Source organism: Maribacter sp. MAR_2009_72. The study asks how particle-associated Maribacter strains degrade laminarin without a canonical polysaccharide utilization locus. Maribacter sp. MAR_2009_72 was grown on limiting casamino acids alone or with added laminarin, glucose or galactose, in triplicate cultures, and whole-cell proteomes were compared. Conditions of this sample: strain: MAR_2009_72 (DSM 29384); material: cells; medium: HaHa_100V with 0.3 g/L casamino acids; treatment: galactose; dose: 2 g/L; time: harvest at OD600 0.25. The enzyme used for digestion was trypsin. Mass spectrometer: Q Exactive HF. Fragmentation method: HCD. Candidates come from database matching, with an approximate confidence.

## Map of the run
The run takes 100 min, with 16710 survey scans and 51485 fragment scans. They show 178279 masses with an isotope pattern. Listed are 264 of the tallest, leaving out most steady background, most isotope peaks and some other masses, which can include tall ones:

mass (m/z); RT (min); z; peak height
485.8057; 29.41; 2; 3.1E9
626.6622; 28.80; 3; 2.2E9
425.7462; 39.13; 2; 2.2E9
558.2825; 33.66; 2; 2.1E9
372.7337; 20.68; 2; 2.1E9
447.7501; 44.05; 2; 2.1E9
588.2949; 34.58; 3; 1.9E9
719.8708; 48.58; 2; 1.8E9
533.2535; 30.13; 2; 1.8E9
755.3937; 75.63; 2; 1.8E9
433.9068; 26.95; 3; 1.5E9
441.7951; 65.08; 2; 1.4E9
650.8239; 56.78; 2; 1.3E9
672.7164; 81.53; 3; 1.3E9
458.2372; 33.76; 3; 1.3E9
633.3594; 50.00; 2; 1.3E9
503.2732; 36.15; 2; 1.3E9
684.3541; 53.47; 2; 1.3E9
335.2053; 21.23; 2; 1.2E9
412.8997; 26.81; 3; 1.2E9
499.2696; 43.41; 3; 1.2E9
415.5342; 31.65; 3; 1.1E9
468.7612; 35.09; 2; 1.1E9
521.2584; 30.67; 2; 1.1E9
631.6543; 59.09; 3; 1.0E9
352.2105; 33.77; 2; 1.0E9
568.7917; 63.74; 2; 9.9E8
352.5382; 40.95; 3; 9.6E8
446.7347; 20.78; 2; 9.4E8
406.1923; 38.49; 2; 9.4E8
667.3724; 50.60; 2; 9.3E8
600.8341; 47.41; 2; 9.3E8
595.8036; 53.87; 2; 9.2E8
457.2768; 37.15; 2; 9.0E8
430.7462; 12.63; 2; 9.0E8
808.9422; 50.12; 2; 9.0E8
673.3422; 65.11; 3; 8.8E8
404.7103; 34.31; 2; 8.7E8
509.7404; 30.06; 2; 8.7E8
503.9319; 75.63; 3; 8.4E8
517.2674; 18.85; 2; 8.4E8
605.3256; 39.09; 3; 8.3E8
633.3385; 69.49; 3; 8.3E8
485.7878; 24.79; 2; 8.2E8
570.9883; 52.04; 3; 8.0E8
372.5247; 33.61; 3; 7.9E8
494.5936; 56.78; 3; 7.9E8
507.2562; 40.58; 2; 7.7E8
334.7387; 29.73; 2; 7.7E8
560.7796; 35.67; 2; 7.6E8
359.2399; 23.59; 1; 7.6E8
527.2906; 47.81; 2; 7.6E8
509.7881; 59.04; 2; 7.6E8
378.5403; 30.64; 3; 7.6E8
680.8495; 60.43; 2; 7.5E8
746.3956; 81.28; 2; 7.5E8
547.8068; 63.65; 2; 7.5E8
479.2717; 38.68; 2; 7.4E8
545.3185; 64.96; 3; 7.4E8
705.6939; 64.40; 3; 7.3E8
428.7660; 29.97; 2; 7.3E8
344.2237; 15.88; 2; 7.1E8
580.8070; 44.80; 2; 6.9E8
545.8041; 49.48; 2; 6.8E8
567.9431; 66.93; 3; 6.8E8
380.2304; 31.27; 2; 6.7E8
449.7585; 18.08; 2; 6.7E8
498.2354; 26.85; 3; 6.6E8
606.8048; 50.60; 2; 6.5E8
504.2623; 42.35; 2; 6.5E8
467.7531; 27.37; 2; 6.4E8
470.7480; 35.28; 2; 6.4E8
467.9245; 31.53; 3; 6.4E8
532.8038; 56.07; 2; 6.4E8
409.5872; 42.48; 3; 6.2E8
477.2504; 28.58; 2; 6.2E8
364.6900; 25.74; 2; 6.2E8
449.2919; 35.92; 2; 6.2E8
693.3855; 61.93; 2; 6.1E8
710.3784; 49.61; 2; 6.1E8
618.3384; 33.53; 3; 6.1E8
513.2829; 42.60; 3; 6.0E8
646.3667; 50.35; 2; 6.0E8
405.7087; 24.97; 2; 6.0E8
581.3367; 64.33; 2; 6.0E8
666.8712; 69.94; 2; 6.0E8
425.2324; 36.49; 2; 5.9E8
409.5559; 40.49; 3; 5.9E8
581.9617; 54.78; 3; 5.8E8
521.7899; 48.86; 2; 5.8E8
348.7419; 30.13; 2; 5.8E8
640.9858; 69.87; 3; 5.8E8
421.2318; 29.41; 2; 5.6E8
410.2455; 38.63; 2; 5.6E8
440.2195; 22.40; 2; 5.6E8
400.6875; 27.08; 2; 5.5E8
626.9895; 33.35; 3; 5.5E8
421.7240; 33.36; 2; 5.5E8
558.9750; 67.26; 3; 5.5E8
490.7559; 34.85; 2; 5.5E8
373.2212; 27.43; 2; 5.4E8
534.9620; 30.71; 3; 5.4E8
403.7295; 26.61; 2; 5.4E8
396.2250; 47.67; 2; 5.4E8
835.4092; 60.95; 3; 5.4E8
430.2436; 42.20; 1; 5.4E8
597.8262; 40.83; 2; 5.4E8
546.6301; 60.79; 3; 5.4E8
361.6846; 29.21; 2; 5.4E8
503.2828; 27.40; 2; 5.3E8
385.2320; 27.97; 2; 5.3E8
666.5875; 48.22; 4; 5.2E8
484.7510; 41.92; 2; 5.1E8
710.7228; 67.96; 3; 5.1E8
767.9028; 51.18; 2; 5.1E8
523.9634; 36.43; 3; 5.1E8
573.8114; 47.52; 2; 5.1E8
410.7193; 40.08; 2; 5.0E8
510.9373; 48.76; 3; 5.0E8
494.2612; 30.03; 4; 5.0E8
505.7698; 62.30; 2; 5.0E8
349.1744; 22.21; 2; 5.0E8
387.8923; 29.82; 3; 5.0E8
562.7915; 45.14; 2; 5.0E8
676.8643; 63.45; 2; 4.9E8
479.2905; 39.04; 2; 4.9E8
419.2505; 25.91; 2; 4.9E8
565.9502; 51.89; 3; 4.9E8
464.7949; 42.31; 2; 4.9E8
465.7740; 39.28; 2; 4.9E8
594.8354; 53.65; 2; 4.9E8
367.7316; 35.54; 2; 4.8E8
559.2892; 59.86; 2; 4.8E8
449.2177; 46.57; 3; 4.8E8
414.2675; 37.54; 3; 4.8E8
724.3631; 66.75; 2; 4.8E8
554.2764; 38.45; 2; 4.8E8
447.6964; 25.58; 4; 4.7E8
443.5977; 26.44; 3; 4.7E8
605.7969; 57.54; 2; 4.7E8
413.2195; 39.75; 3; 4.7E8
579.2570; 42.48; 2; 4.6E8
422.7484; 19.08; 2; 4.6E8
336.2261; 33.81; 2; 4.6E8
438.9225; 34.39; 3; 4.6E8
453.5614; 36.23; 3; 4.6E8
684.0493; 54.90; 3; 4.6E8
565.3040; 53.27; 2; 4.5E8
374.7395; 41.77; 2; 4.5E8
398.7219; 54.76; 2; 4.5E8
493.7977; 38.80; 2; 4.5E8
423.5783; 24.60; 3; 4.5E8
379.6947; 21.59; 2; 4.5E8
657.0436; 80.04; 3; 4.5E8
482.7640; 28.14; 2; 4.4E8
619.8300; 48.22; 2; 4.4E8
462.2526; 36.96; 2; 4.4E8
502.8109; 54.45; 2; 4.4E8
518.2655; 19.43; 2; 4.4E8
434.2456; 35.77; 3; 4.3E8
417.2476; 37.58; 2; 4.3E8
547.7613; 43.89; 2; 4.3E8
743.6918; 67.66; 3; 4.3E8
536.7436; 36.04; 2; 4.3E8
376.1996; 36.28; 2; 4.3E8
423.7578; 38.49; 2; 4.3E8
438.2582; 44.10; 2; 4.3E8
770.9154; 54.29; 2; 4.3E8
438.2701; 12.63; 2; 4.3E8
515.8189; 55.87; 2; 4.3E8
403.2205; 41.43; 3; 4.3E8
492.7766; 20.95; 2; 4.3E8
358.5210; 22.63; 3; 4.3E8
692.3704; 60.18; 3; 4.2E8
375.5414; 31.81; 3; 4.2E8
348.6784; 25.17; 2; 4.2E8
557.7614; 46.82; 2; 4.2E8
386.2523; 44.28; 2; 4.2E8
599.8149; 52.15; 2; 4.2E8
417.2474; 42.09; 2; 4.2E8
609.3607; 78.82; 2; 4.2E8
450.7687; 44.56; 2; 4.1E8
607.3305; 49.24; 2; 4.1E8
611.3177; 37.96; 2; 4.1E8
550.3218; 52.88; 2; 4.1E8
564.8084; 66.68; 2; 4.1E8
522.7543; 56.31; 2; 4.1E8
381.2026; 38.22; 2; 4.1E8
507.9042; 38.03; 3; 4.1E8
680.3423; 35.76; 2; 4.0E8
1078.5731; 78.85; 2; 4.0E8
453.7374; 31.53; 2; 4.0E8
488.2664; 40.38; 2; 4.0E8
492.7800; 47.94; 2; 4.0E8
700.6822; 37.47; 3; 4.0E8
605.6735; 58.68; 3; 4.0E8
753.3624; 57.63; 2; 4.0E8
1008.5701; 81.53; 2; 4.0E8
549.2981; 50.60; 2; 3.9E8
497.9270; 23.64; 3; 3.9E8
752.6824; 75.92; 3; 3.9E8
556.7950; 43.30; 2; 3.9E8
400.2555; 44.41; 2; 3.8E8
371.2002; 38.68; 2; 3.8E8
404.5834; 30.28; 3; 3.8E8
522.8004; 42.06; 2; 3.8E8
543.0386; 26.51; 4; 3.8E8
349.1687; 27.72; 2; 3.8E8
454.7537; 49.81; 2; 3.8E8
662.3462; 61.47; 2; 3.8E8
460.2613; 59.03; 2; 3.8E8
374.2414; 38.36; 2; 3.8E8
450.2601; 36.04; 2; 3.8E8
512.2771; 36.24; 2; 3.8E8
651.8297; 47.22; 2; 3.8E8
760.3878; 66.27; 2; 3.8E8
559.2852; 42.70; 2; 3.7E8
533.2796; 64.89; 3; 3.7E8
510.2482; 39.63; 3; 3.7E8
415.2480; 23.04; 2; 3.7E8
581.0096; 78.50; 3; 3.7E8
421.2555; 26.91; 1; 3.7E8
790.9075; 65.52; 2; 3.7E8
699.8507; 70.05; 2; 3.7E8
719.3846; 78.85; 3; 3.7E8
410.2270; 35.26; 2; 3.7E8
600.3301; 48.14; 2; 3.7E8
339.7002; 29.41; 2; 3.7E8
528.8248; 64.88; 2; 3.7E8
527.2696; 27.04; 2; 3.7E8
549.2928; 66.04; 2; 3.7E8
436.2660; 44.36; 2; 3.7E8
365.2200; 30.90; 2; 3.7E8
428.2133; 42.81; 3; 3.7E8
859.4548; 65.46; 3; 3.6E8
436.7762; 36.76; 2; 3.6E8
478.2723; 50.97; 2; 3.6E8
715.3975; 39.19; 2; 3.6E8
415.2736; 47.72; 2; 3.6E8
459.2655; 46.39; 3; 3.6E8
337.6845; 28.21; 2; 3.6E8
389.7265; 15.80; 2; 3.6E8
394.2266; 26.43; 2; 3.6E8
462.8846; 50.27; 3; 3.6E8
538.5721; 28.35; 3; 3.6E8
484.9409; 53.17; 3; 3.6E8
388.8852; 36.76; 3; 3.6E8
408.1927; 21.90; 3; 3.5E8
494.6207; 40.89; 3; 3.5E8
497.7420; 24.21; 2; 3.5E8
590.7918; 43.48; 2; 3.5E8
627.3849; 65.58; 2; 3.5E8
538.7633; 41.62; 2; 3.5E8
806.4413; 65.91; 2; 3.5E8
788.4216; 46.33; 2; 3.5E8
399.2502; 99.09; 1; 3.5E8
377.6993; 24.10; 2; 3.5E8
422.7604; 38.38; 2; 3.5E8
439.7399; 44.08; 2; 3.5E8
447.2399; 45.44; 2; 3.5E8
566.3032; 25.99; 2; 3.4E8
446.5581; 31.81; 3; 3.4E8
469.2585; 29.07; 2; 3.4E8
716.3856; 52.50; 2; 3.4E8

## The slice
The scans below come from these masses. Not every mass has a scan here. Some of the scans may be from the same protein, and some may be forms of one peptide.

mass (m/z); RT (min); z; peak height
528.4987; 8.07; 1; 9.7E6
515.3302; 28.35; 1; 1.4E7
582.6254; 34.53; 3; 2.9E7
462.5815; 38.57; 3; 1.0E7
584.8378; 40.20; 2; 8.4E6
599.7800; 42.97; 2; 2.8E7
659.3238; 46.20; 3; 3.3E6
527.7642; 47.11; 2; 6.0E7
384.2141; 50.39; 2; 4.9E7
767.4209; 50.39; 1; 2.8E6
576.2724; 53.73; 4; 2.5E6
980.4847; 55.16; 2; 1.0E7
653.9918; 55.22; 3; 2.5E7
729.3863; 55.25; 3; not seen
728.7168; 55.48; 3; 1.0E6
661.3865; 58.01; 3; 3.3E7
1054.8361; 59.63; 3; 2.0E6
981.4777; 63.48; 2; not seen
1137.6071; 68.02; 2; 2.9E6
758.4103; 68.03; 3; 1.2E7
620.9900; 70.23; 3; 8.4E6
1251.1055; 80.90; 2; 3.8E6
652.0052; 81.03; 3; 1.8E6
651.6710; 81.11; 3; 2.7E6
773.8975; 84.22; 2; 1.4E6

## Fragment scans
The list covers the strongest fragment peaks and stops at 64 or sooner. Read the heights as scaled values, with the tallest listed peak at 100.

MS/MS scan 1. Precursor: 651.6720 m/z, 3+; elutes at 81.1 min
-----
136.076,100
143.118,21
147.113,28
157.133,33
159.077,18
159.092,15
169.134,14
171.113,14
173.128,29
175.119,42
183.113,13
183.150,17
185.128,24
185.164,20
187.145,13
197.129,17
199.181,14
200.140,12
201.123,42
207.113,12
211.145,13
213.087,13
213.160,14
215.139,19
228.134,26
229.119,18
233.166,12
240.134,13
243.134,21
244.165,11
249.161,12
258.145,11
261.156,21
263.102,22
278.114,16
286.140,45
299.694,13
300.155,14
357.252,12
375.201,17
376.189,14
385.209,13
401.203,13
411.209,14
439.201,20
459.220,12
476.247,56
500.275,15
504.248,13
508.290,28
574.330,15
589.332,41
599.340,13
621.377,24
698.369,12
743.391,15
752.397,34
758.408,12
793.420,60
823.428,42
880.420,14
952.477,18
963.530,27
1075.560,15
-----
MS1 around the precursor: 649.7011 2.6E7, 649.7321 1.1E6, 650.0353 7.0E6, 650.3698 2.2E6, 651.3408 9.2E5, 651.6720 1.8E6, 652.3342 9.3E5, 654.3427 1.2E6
Candidate peptides:
* GDIVQIFDIEAYITNNK: 99%
Explained peaks: y1 at 147.11, y2 at 261.16, y3 at 375.20, y4 at 476.25, y5 at 589.33, y6 at 752.40, y7 at 823.43, y8 at 952.48, b3 at 286.14, b4 at 385.21, y4-17 at 459.22, a3 at 258.15, int. IFD at 376.19, int. QIFD at 504.25, immonium Y at 136.08

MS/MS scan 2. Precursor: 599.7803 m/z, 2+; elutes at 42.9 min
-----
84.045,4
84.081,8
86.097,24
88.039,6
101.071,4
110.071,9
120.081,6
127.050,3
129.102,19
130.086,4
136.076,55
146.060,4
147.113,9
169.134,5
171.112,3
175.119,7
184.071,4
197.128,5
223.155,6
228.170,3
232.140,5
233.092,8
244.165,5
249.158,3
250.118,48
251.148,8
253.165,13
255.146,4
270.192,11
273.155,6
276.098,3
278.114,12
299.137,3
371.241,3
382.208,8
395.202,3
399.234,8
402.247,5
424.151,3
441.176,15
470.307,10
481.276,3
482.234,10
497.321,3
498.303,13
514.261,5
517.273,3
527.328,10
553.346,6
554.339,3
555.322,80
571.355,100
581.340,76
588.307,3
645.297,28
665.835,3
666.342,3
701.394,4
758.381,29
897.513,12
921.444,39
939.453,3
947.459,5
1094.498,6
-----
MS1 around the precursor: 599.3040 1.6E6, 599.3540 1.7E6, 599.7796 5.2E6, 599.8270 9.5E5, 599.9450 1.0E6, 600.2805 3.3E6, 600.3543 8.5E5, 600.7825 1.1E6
Candidate peptides:
* NYYLYSGYR: 99%
Explained peaks: y1 at 175.12, y3 at 395.20, y4 at 482.23, y5 at 645.30, y6 at 758.38, y7 at 921.44, b2 at 278.11, b3 at 441.18, b3-17 at 424.15, a2 at 250.12, immonium L/I at 86.10, immonium Y at 136.08
Likely co-fragmented peptide: GSGVPVIADGGIR (2+, m/z 599.33): y4 at 402.25, y5 at 517.27, y6 at 588.31, y7 at 701.39, y9 at 897.51

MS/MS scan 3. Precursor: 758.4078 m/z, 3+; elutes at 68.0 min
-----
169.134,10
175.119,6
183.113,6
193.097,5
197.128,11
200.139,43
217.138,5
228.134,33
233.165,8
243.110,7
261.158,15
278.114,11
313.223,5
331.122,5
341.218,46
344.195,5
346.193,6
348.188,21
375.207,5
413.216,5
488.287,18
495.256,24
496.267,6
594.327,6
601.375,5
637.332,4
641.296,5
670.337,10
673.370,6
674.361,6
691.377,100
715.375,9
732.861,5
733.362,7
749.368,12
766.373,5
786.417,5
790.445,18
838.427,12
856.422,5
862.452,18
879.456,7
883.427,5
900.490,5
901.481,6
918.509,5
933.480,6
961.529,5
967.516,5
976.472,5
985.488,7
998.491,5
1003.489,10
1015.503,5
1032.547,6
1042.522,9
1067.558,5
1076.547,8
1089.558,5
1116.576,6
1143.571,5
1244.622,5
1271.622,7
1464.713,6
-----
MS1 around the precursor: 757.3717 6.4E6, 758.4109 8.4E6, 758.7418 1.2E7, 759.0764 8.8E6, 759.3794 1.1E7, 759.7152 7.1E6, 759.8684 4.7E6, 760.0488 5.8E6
Candidate peptides:
* NLLFINQGLNNNQVPVFSNK: 99%
Explained peaks: y2 at 261.16, y3 at 348.19, y4 at 495.26, y5 at 594.33, y6 at 691.38, y6^2 at 346.19, y7 at 790.45, y8 at 918.51, y9 at 1032.55, b2 at 228.13, b3 at 341.22, b4 at 488.29, b5 at 601.38, b8 at 900.49, y6-18 at 673.37, y8-17 at 901.48, a2 at 200.14, a3 at 313.22, int. VP-28 at 169.13, int. VP at 197.13, int. NQ at 243.11, int. PVF at 344.20, int. INQG at 413.22
Likely co-fragmented peptide: LMTQYLEFVTDR (2+, m/z 758.38): y1 at 175.12, y5 at 637.33, y6 at 766.37, y7 at 879.46, y8 at 1042.52, y10 at 1271.62

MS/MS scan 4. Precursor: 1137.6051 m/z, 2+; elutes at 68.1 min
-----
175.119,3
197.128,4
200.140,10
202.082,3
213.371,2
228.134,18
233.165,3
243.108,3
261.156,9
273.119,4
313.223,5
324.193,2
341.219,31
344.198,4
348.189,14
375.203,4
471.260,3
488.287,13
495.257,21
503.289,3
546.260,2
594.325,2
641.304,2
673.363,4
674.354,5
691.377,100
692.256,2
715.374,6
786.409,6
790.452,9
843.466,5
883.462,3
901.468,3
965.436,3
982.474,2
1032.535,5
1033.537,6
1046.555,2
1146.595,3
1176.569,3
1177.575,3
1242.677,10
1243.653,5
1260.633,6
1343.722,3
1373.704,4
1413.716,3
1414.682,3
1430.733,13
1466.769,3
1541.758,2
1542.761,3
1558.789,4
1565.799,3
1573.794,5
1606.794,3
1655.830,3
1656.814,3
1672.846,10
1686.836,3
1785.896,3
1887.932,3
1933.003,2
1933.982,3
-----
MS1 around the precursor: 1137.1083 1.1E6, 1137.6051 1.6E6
Candidate peptides:
* NLLFINQGLNNNQVPVFSNK selected as M+1: 99%
Explained peaks: y2 at 261.16, y3 at 348.19, y4 at 495.26, y5 at 594.33, y6 at 691.38, y7 at 790.45, y9 at 1032.54, y10 at 1146.60, y11 at 1260.63, y12 at 1373.70, y13 at 1430.73, y14 at 1558.79, y15 at 1672.85, y16 at 1785.90, y17 at 1933.00, b2 at 228.13, b3 at 341.22, b4 at 488.29, b7 at 843.47, y6-18 at 673.36, y6-17 at 674.35, y8-17 at 901.47, y13-17 at 1413.72, y14-17 at 1541.76, y15-17 at 1655.83, b3-17 at 324.19, b4-17 at 471.26, b8-17 at 883.46, b14-17 at 1565.80, a2 at 200.14, a3 at 313.22, int. VP at 197.13, int. SN at 202.08, int. NQ at 243.11, int. PVF at 344.20, int. FIN at 375.20, y9 isotope at 1033.54, y14-17 isotope at 1542.76

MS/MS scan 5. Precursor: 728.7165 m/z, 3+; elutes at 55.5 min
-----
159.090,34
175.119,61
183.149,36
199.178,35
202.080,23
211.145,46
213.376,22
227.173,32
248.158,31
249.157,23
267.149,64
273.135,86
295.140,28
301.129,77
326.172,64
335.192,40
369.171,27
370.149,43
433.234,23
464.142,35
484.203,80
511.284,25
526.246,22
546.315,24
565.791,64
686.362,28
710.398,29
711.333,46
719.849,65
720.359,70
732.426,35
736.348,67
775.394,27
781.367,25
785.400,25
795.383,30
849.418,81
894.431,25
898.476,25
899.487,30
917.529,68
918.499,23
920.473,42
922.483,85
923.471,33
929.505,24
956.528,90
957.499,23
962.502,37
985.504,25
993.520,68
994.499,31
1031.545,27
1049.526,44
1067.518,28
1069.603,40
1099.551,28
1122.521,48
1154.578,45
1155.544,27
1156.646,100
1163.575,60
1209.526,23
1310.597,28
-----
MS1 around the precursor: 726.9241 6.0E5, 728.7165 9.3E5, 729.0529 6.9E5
Candidate peptides:
* KADFGYLLSANSNASVIATNK: 55%
Explained peaks: y4 at 433.23, y5 at 546.32, y7 at 732.43, b19^2 at 962.50, y9-18 at 899.49, y14-18^2 at 686.36, b10-17 at 1049.53, b11-17 at 1163.58

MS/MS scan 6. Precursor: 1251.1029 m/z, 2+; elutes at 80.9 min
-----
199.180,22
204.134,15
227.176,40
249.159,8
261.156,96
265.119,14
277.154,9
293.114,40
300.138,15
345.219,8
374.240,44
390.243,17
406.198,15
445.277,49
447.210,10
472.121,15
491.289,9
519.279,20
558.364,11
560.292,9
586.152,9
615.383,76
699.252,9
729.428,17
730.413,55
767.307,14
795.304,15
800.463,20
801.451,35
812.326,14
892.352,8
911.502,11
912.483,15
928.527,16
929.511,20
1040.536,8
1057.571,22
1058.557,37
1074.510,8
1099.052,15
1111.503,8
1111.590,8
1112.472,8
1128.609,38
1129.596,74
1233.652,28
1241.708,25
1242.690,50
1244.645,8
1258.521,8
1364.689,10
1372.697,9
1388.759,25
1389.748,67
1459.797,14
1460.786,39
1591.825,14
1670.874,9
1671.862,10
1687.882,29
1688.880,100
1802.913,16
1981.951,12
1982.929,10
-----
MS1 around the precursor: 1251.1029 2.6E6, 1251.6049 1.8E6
Candidate peptides: none found

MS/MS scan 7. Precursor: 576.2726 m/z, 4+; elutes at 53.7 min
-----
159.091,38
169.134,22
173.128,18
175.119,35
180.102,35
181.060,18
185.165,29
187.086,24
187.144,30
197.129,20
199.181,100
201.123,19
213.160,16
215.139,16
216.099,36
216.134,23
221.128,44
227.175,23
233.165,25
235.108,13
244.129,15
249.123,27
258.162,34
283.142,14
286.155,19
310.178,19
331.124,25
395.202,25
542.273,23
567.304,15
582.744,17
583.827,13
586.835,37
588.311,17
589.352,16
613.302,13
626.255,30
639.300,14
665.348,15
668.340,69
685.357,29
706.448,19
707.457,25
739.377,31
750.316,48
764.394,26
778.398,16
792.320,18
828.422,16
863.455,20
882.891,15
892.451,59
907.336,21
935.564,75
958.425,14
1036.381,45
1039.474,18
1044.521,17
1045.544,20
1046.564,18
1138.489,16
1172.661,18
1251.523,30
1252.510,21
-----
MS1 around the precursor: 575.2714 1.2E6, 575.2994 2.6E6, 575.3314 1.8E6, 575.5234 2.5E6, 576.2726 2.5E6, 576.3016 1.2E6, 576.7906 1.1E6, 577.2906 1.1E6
Candidate peptides: none found

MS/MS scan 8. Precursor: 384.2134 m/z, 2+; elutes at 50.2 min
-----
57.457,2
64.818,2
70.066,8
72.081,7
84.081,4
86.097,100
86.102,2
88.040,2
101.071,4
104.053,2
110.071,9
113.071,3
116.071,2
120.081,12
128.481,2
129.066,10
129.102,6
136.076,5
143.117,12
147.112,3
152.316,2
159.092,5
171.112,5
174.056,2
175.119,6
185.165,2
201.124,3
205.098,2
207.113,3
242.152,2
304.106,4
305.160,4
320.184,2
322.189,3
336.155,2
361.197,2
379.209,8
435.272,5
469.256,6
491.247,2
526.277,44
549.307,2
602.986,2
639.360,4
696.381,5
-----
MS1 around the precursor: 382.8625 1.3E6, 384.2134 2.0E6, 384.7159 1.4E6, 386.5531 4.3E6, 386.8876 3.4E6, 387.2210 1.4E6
Candidate peptides:
* AGLGFRF: 99%
Explained peaks: y2 at 322.19, y3 at 469.26, y4 at 526.28, y5 at 639.36, y5^2 at 320.18, y6 at 696.38, b2 at 129.07, b3 at 242.15, y2-17 at 305.16, a2 at 101.07, int. GL-28 at 143.12, int. GL at 171.11, int. GF at 205.10, int. GFR at 361.20, immonium L/I at 86.10, immonium F at 120.08

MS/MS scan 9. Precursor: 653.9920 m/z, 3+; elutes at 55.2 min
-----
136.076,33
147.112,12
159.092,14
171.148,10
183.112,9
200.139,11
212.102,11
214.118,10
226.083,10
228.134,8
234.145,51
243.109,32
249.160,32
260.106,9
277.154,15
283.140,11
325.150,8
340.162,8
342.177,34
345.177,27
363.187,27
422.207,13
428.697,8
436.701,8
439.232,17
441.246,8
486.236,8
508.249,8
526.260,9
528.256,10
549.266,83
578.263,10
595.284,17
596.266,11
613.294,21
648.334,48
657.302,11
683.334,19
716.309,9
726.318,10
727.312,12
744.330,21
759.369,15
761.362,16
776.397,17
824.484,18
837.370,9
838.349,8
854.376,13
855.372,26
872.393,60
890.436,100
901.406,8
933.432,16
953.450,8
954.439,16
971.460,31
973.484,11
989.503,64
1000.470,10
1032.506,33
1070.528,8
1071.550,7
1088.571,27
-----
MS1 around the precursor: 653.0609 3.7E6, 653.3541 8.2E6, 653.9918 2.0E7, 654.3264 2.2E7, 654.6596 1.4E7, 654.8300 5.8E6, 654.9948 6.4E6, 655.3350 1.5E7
Candidate peptides:
* VGPNASSMQVVNQVWESK: 99%
Explained peaks: y1 at 147.11, y2 at 234.15, y3 at 363.19, y4 at 549.27, y5 at 648.33, y6 at 776.40, y7 at 890.44, y8 at 989.50, y9 at 1088.57, b5 at 439.23, b6 at 526.26, b7 at 613.29, b8 at 744.33, b9 at 872.39, b10 at 971.46, b11 at 1070.53, y3-18 at 345.18, y6-17 at 759.37, y9-17 at 1071.55, b5-17 at 422.21, b6-18 at 508.25, b7-18 at 595.28, b7-17 at 596.27, b8-18 at 726.32, b8-17 at 727.31, b9-18 at 854.38, b9-17 at 855.37, b10-18 at 953.45, b10-17 at 954.44, int. QV-28 at 200.14, int. PN at 212.10, int. VN at 214.12, int. QV at 228.13, int. NQ at 243.11, int. MQ at 260.11, int. PNA at 283.14, int. GPNA at 340.16, int. VNQ at 342.18, int. QVVN at 441.25, int. NQVW at 528.26, immonium W at 159.09

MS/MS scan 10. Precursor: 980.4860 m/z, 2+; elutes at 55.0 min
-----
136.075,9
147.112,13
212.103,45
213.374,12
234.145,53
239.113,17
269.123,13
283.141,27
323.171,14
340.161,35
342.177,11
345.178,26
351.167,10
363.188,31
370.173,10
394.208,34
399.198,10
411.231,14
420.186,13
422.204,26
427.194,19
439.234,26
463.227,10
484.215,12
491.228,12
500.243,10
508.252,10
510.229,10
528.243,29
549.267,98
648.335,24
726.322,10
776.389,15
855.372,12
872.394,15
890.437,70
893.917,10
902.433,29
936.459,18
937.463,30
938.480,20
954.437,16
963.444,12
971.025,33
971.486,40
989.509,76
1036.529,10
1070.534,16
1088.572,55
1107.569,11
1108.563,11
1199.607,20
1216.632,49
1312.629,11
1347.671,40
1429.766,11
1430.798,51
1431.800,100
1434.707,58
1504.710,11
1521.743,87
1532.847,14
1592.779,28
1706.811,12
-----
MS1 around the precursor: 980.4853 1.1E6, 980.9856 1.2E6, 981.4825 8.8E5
The same neutral mass as scan 9, at another charge and at about the same time. Recurring here: that scan's y2, y3, y4, y5, y6, y7, y8 and y9.
Candidate peptides:
* VGPNASSMQVVNQVWESK: 99%
Explained peaks: y1 at 147.11, y2 at 234.15, y3 at 363.19, y4 at 549.27, y5 at 648.34, y6 at 776.39, y7 at 890.44, y8 at 989.51, y9 at 1088.57, y10 at 1216.63, y11 at 1347.67, y12 at 1434.71, y13 at 1521.74, y14 at 1592.78, y15 at 1706.81, y16^2 at 902.43, b5 at 439.23, b9 at 872.39, b11 at 1070.53, b13 at 1312.63, y3-18 at 345.18, y10-17 at 1199.61, y13-17 at 1504.71, y16-17^2 at 893.92, b4-17 at 351.17, b5-17 at 422.20, b6-18 at 508.25, b8-18 at 726.32, b9-17 at 855.37, b10-17 at 954.44, parent-18^2 at 971.49, int. PN at 212.10, int. GPN at 269.12, int. PNA at 283.14, int. GPNA at 340.16, int. VNQ at 342.18, int. PNAS at 370.17

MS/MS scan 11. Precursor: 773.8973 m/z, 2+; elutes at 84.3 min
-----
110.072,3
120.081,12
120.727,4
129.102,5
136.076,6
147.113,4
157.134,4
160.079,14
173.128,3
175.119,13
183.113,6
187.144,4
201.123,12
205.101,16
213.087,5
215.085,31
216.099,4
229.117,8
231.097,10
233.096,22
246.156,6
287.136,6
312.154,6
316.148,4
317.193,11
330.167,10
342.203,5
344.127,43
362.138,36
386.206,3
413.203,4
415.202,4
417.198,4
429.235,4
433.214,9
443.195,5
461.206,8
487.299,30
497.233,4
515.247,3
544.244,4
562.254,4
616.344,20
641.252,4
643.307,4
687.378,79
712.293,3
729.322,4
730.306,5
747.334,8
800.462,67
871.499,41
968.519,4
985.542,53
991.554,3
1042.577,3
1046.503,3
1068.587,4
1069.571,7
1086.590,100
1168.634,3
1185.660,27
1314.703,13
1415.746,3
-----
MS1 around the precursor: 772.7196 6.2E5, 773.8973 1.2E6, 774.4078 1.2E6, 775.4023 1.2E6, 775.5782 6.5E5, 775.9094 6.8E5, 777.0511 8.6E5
Candidate peptides:
* MTEVTNAIAEGLAAR: 99%
Explained peaks: y1 at 175.12, y2 at 246.16, y3 at 317.19, y5 at 487.30, y6 at 616.34, y7 at 687.38, y8 at 800.46, y9 at 871.50, y10 at 985.54, y11 at 1086.59, y12 at 1185.66, y13 at 1314.70, y14 at 1415.75, b2 at 233.10, b3 at 362.14, b4 at 461.21, b5 at 562.25, b7 at 747.33, y10-17 at 968.52, y11-18 at 1068.59, y11-17 at 1069.57, y12-17 at 1168.63, b2-18 at 215.09, b3-18 at 344.13, b4-18 at 443.20, b5-18 at 544.24, b7-18 at 729.32, b7-17 at 730.31, a2 at 205.10, a4 at 433.21, int. VT-28 at 173.13, int. VT-18 at 183.11, int. VT at 201.12, int. TE-18 at 213.09, int. TN at 216.10, int. EV at 229.12, int. TE at 231.10, int. TNA at 287.14, int. TEV-18 at 312.15, int. TEV at 330.17, int. VTNA at 386.21

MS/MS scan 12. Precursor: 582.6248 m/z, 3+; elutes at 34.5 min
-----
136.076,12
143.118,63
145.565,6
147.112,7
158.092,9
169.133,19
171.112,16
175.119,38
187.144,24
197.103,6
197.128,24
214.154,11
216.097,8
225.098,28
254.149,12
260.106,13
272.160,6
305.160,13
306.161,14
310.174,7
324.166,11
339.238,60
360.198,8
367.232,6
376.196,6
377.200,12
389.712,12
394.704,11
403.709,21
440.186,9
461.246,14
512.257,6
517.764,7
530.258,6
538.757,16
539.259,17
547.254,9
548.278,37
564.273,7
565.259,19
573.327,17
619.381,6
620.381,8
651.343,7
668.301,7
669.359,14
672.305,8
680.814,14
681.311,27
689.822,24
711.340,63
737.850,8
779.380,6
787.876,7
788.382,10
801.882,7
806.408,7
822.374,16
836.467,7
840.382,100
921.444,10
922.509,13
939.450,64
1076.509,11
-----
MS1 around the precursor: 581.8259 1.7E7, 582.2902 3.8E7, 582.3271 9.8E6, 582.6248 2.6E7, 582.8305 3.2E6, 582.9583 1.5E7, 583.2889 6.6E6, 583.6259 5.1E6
Candidate peptides: none found

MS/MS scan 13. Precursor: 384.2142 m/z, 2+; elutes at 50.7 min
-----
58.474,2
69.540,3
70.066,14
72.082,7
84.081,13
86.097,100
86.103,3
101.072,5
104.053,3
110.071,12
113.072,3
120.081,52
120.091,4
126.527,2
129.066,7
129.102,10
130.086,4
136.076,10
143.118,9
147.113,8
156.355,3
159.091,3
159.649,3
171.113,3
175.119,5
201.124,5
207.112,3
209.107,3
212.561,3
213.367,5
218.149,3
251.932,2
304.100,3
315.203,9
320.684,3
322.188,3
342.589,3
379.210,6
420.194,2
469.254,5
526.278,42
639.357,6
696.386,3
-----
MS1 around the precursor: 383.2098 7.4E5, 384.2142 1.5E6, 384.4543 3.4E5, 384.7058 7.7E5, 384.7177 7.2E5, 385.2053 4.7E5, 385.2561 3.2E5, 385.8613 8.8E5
The same precursor as scan 8. Shared peaks include that scan's b2, y2, y3, y4, y5 and y6.
Candidate peptides:
* AGLGFRF: 99%
Explained peaks: y2 at 322.19, y3 at 469.25, y4 at 526.28, y5 at 639.36, y6 at 696.39, b2 at 129.07, a2 at 101.07, int. GL-28 at 143.12, int. GL at 171.11, immonium L/I at 86.10, immonium F at 120.08

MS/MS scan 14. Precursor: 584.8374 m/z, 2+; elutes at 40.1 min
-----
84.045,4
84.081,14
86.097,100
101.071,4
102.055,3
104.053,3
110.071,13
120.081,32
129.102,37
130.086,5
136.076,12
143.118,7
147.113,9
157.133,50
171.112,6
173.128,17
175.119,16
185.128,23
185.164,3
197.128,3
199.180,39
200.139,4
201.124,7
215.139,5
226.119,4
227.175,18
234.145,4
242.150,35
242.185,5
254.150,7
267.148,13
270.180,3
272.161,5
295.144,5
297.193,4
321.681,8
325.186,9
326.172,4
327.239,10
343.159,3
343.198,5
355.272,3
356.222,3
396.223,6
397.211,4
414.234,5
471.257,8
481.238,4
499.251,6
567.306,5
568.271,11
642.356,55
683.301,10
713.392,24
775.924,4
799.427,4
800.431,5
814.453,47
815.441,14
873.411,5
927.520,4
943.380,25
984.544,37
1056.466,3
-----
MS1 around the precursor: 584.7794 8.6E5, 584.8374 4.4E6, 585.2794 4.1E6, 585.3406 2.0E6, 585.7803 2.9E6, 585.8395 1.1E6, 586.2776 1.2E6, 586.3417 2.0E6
Candidate peptides:
* AIGLTAPAVAER: 99%
Explained peaks: y1 at 175.12, y6 at 642.36, y6^2 at 321.68, y7 at 713.39, y9 at 927.52, y10 at 984.54, b2 at 185.13, b3 at 242.15, a2 at 157.13, int. IG-28 at 143.12, int. IG at 171.11, int. LT-18 at 197.13, int. LT at 215.14, int. GLT-18 at 254.15, int. GLT at 272.16, int. GLTA at 343.20, immonium E-18 at 84.05, immonium L/I at 86.10, immonium E at 102.06
Likely co-fragmented peptide: LLEMDSGNYK (2+, m/z 585.28): y1 at 147.11, b2 at 227.18, y4 at 481.24, y5 at 568.27, y6 at 683.30, y8 at 943.38, y9 at 1056.47

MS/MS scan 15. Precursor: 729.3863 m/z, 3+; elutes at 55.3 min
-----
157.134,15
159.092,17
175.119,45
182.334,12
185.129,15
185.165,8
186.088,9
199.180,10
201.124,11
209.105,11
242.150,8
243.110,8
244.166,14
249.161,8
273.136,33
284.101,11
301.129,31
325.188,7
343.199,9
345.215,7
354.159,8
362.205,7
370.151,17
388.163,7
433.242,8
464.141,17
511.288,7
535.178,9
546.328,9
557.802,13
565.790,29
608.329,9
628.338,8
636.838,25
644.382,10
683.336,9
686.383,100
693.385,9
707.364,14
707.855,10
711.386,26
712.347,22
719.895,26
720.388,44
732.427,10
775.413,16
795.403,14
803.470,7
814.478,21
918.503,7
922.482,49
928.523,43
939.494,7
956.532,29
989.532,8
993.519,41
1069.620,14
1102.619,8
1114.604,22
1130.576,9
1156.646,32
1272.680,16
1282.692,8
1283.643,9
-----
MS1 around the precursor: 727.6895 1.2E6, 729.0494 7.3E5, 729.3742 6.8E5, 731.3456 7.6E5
Candidate peptides:
* KADFGYLLSANSNASVIATNK selected as M+2: 70%
* KADFGYLLSANSN(+0.98)ASVIATNK selected as M+1: 5%
Explained peaks for the first candidate: y3 at 362.21, y4 at 433.24, y5 at 546.33, y7 at 732.43, y8 at 803.47, b7 at 795.40

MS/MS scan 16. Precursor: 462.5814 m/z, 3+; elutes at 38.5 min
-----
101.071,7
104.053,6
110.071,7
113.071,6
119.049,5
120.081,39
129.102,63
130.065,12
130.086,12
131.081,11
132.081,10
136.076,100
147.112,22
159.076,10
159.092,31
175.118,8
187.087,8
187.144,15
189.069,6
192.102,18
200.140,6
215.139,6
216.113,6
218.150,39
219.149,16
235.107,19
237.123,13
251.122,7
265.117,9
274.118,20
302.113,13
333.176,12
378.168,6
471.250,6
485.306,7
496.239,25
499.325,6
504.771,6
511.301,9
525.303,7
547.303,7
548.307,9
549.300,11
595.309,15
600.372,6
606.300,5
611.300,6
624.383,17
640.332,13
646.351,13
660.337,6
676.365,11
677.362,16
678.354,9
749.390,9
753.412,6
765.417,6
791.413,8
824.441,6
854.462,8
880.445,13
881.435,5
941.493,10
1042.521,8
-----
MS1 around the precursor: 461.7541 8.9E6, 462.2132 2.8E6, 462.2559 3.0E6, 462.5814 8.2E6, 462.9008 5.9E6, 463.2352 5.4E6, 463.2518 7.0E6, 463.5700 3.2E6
Candidate peptides:
* YTIKDGIVYDAK: 99%
Explained peaks: y1 at 147.11, y2 at 218.15, y3 at 333.18, y4 at 496.24, y5 at 595.31, y7 at 765.42, y8 at 880.45, y9^2 at 504.77, b2 at 265.12, y1-18 at 129.10, y1-17 at 130.09, y2-18 at 200.14, b6-18 at 660.34, a2 at 237.12, int. VYD at 378.17, immonium Y at 136.08

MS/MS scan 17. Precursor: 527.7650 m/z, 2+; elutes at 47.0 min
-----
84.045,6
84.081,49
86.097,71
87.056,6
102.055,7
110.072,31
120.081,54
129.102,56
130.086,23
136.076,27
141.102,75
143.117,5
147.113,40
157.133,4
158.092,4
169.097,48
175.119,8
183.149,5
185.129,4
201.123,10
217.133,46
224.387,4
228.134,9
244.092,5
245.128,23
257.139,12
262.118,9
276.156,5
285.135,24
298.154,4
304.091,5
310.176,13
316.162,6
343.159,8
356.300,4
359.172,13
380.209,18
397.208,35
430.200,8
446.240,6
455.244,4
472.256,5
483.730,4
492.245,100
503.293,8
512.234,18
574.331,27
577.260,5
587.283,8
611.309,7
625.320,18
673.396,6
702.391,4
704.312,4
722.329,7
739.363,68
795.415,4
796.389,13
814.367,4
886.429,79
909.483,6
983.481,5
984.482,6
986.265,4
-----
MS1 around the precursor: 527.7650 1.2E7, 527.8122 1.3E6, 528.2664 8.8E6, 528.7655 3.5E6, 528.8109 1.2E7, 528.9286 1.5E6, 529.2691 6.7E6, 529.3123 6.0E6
Candidate peptides:
* APFNLDSYK: 99%
Explained peaks: y1 at 147.11, y2 at 310.18, y3 at 397.21, y4 at 512.23, y5 at 625.32, y6 at 739.36, y7 at 886.43, y8 at 983.48, y8^2 at 492.25, b2 at 169.10, b3 at 316.16, y1-18 at 129.10, y1-17 at 130.09, y6-17 at 722.33, y8-17^2 at 483.73, b3-18 at 298.15, a2 at 141.10, int. PF-28 at 217.13, int. NL at 228.13, int. PF at 245.13, int. FN at 262.12, int. NLD at 343.16, int. PFN at 359.17, int. PFNL at 472.26, int. PFNLD at 587.28, immonium K-17 at 84.08, immonium L/I at 86.10, immonium N at 87.06, immonium F at 120.08, immonium Y at 136.08, y8 isotope at 984.48

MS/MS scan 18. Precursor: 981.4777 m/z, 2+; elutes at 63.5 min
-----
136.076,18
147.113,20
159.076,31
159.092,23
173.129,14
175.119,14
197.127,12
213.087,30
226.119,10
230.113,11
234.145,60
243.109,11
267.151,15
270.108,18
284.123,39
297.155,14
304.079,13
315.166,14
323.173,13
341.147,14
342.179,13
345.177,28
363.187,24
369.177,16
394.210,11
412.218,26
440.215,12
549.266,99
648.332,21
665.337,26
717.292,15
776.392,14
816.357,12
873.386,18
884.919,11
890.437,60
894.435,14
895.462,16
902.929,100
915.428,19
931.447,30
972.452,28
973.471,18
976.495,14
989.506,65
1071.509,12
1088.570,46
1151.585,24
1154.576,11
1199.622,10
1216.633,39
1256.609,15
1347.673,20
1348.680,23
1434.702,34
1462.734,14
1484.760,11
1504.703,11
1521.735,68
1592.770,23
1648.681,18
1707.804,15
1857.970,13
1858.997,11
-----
Candidate peptides:
* VGPN(+0.98)ASSMQVVNQVWESK selected as M+1: 90%
Explained peaks: y1 at 147.11, y2 at 234.15, y3 at 363.19, y4 at 549.27, y5 at 648.33, y6 at 776.39, y7 at 890.44, y8 at 989.51, y9 at 1088.57, y10 at 1216.63, y11 at 1347.67, y12 at 1434.70, y13 at 1521.74, y14 at 1592.77, y15 at 1707.80, y16^2 at 902.93, y17^2 at 931.45, b4 at 369.18, b5 at 440.22, b9 at 873.39, b10 at 972.45, b11 at 1071.51, y3-18 at 345.18, y11-18^2 at 665.34, y13-17 at 1504.70, a5 at 412.22, int. AS at 159.08, int. PN(+0.98) at 213.09, int. NQ at 243.11, int. GPN(+0.98) at 270.11, int. PN(+0.98)A at 284.12, int. GPN(+0.98)A at 341.15, int. VNQ at 342.18, immonium W at 159.09, y11 isotope at 1348.68

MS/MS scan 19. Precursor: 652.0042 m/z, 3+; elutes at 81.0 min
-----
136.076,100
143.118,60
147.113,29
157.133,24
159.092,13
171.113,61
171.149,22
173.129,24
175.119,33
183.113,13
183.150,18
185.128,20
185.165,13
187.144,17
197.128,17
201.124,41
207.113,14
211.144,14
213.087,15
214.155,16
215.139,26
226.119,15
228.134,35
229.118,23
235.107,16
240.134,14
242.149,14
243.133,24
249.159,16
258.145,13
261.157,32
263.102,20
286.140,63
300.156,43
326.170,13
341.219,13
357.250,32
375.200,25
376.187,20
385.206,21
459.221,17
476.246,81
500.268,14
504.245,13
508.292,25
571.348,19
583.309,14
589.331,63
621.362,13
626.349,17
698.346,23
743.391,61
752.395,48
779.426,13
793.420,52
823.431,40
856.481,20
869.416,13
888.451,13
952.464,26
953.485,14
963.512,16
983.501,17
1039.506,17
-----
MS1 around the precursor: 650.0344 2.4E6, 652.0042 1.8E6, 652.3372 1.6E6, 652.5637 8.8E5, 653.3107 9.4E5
Candidate peptides:
* GDIVQIFDIEAYITNNK selected as M+1: 99%
Explained peaks: y1 at 147.11, y2 at 261.16, y3 at 375.20, y4 at 476.25, y5 at 589.33, y6 at 752.40, y7 at 823.43, y8 at 952.46, b3 at 286.14, b4 at 385.21, b6 at 626.35, b8 at 888.45, y4-17 at 459.22, a3 at 258.15, int. IVQ at 341.22, int. IFD at 376.19, int. QIFD at 504.25, immonium Y at 136.08

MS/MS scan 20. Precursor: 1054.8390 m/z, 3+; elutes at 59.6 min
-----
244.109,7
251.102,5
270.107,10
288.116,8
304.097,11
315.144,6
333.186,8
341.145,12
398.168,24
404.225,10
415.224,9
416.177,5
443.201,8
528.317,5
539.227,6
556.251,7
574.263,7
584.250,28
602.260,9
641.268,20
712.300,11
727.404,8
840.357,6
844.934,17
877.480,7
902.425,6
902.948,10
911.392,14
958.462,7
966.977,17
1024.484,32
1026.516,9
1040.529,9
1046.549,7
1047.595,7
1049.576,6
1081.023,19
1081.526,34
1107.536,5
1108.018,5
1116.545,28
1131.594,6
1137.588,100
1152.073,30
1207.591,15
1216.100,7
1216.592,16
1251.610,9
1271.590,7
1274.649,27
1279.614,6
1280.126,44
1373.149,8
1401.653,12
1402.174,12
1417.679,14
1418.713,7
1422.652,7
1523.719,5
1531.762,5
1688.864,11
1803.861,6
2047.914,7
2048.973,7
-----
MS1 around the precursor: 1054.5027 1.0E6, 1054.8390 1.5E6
Candidate peptides: unidentified

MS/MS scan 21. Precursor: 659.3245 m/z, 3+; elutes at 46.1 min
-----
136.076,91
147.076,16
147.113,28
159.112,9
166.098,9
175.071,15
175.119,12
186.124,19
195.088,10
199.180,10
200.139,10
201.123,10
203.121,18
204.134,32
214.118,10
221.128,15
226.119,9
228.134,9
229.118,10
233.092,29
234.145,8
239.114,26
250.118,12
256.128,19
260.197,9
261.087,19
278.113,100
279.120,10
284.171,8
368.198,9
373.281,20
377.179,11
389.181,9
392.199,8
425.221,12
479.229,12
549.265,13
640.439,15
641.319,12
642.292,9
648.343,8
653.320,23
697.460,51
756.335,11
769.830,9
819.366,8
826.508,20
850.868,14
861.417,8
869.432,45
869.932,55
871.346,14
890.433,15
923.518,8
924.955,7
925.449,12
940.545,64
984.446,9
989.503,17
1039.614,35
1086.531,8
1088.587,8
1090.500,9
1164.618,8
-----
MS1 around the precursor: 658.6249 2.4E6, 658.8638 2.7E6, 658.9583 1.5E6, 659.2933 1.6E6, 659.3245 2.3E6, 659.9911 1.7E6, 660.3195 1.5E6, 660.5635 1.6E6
Against scan 10, this peptide measures about 15.99 Da heavier. The peaks in common include that scan's y1, y2, y4, y5, y7, y8 and y9. Moved by the same mass: scan 10's b11 to 1086.53.
Candidate peptides:
* VGPNASSM(+15.99)QVVNQVWESK: 90%
Explained peaks: y1 at 147.11, y2 at 234.15, y4 at 549.27, y5 at 648.34, y7 at 890.43, y8 at 989.50, y9 at 1088.59, b4 at 368.20, b11 at 1086.53, b9-17 at 871.35, parent-18^3 at 653.32
Likely co-fragmented peptide: SSVYDKYM(+15.99)LDNYSGMGK (3+, m/z 658.62): b2 at 175.07, y2 at 204.13, y4 at 392.20, y5 at 479.23, y6 at 642.29, y7 at 756.34, y9 at 984.45

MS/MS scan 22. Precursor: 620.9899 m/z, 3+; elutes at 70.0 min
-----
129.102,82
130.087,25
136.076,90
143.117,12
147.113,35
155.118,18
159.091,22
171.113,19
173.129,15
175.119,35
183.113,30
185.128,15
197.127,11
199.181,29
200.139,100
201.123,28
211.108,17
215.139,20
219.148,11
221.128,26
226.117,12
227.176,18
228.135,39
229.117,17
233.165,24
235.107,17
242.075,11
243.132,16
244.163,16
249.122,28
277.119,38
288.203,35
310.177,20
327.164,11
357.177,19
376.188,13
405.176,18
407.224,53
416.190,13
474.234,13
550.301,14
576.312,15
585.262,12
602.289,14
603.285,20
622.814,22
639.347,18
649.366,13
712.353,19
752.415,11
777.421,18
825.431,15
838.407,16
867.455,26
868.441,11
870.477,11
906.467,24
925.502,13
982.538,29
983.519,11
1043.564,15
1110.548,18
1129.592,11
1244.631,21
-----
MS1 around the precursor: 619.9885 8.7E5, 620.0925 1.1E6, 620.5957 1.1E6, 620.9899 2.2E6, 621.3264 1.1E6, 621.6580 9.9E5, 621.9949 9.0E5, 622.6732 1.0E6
Candidate peptides:
* NLEFIDFGSGFKVPYK: 99%
Explained peaks: y1 at 147.11, y2 at 310.18, y3 at 407.22, y8 at 925.50, y9 at 982.54, y10 at 1129.59, y11 at 1244.63, y11^2 at 622.81, b2 at 228.14, b3 at 357.18, y1-18 at 129.10, y1-17 at 130.09, b2-17 at 211.11, a2 at 200.14, int. FID at 376.19, immonium Y at 136.08

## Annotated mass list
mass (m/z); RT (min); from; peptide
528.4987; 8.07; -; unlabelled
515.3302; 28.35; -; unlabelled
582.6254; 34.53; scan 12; unlabelled
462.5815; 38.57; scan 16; YTIKDGIVYDAK
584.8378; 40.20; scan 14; AIGLTAPAVAER
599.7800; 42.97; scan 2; NYYLYSGYR
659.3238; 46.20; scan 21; VGPNASSM(+15.99)QVVNQVWESK
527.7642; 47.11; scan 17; APFNLDSYK
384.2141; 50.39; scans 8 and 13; AGLGFRF
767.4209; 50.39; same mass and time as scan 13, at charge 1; AGLGFRF
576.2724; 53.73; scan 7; unlabelled
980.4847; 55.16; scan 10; VGPNASSMQVVNQVWESK
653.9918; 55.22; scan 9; VGPNASSMQVVNQVWESK
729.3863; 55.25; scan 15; KADFGYLLSANSNASVIATNK selected as M+2 (uncertain)
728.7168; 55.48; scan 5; KADFGYLLSANSNASVIATNK (uncertain)
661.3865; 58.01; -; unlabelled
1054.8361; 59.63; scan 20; unlabelled
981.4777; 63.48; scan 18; VGPN(+0.98)ASSMQVVNQVWESK selected as M+1
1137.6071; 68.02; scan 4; NLLFINQGLNNNQVPVFSNK selected as M+1
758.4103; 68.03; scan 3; NLLFINQGLNNNQVPVFSNK
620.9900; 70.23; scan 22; NLEFIDFGSGFKVPYK
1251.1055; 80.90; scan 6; unlabelled
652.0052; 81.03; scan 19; GDIVQIFDIEAYITNNK selected as M+1
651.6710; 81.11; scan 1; GDIVQIFDIEAYITNNK
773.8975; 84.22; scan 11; MTEVTNAIAEGLAAR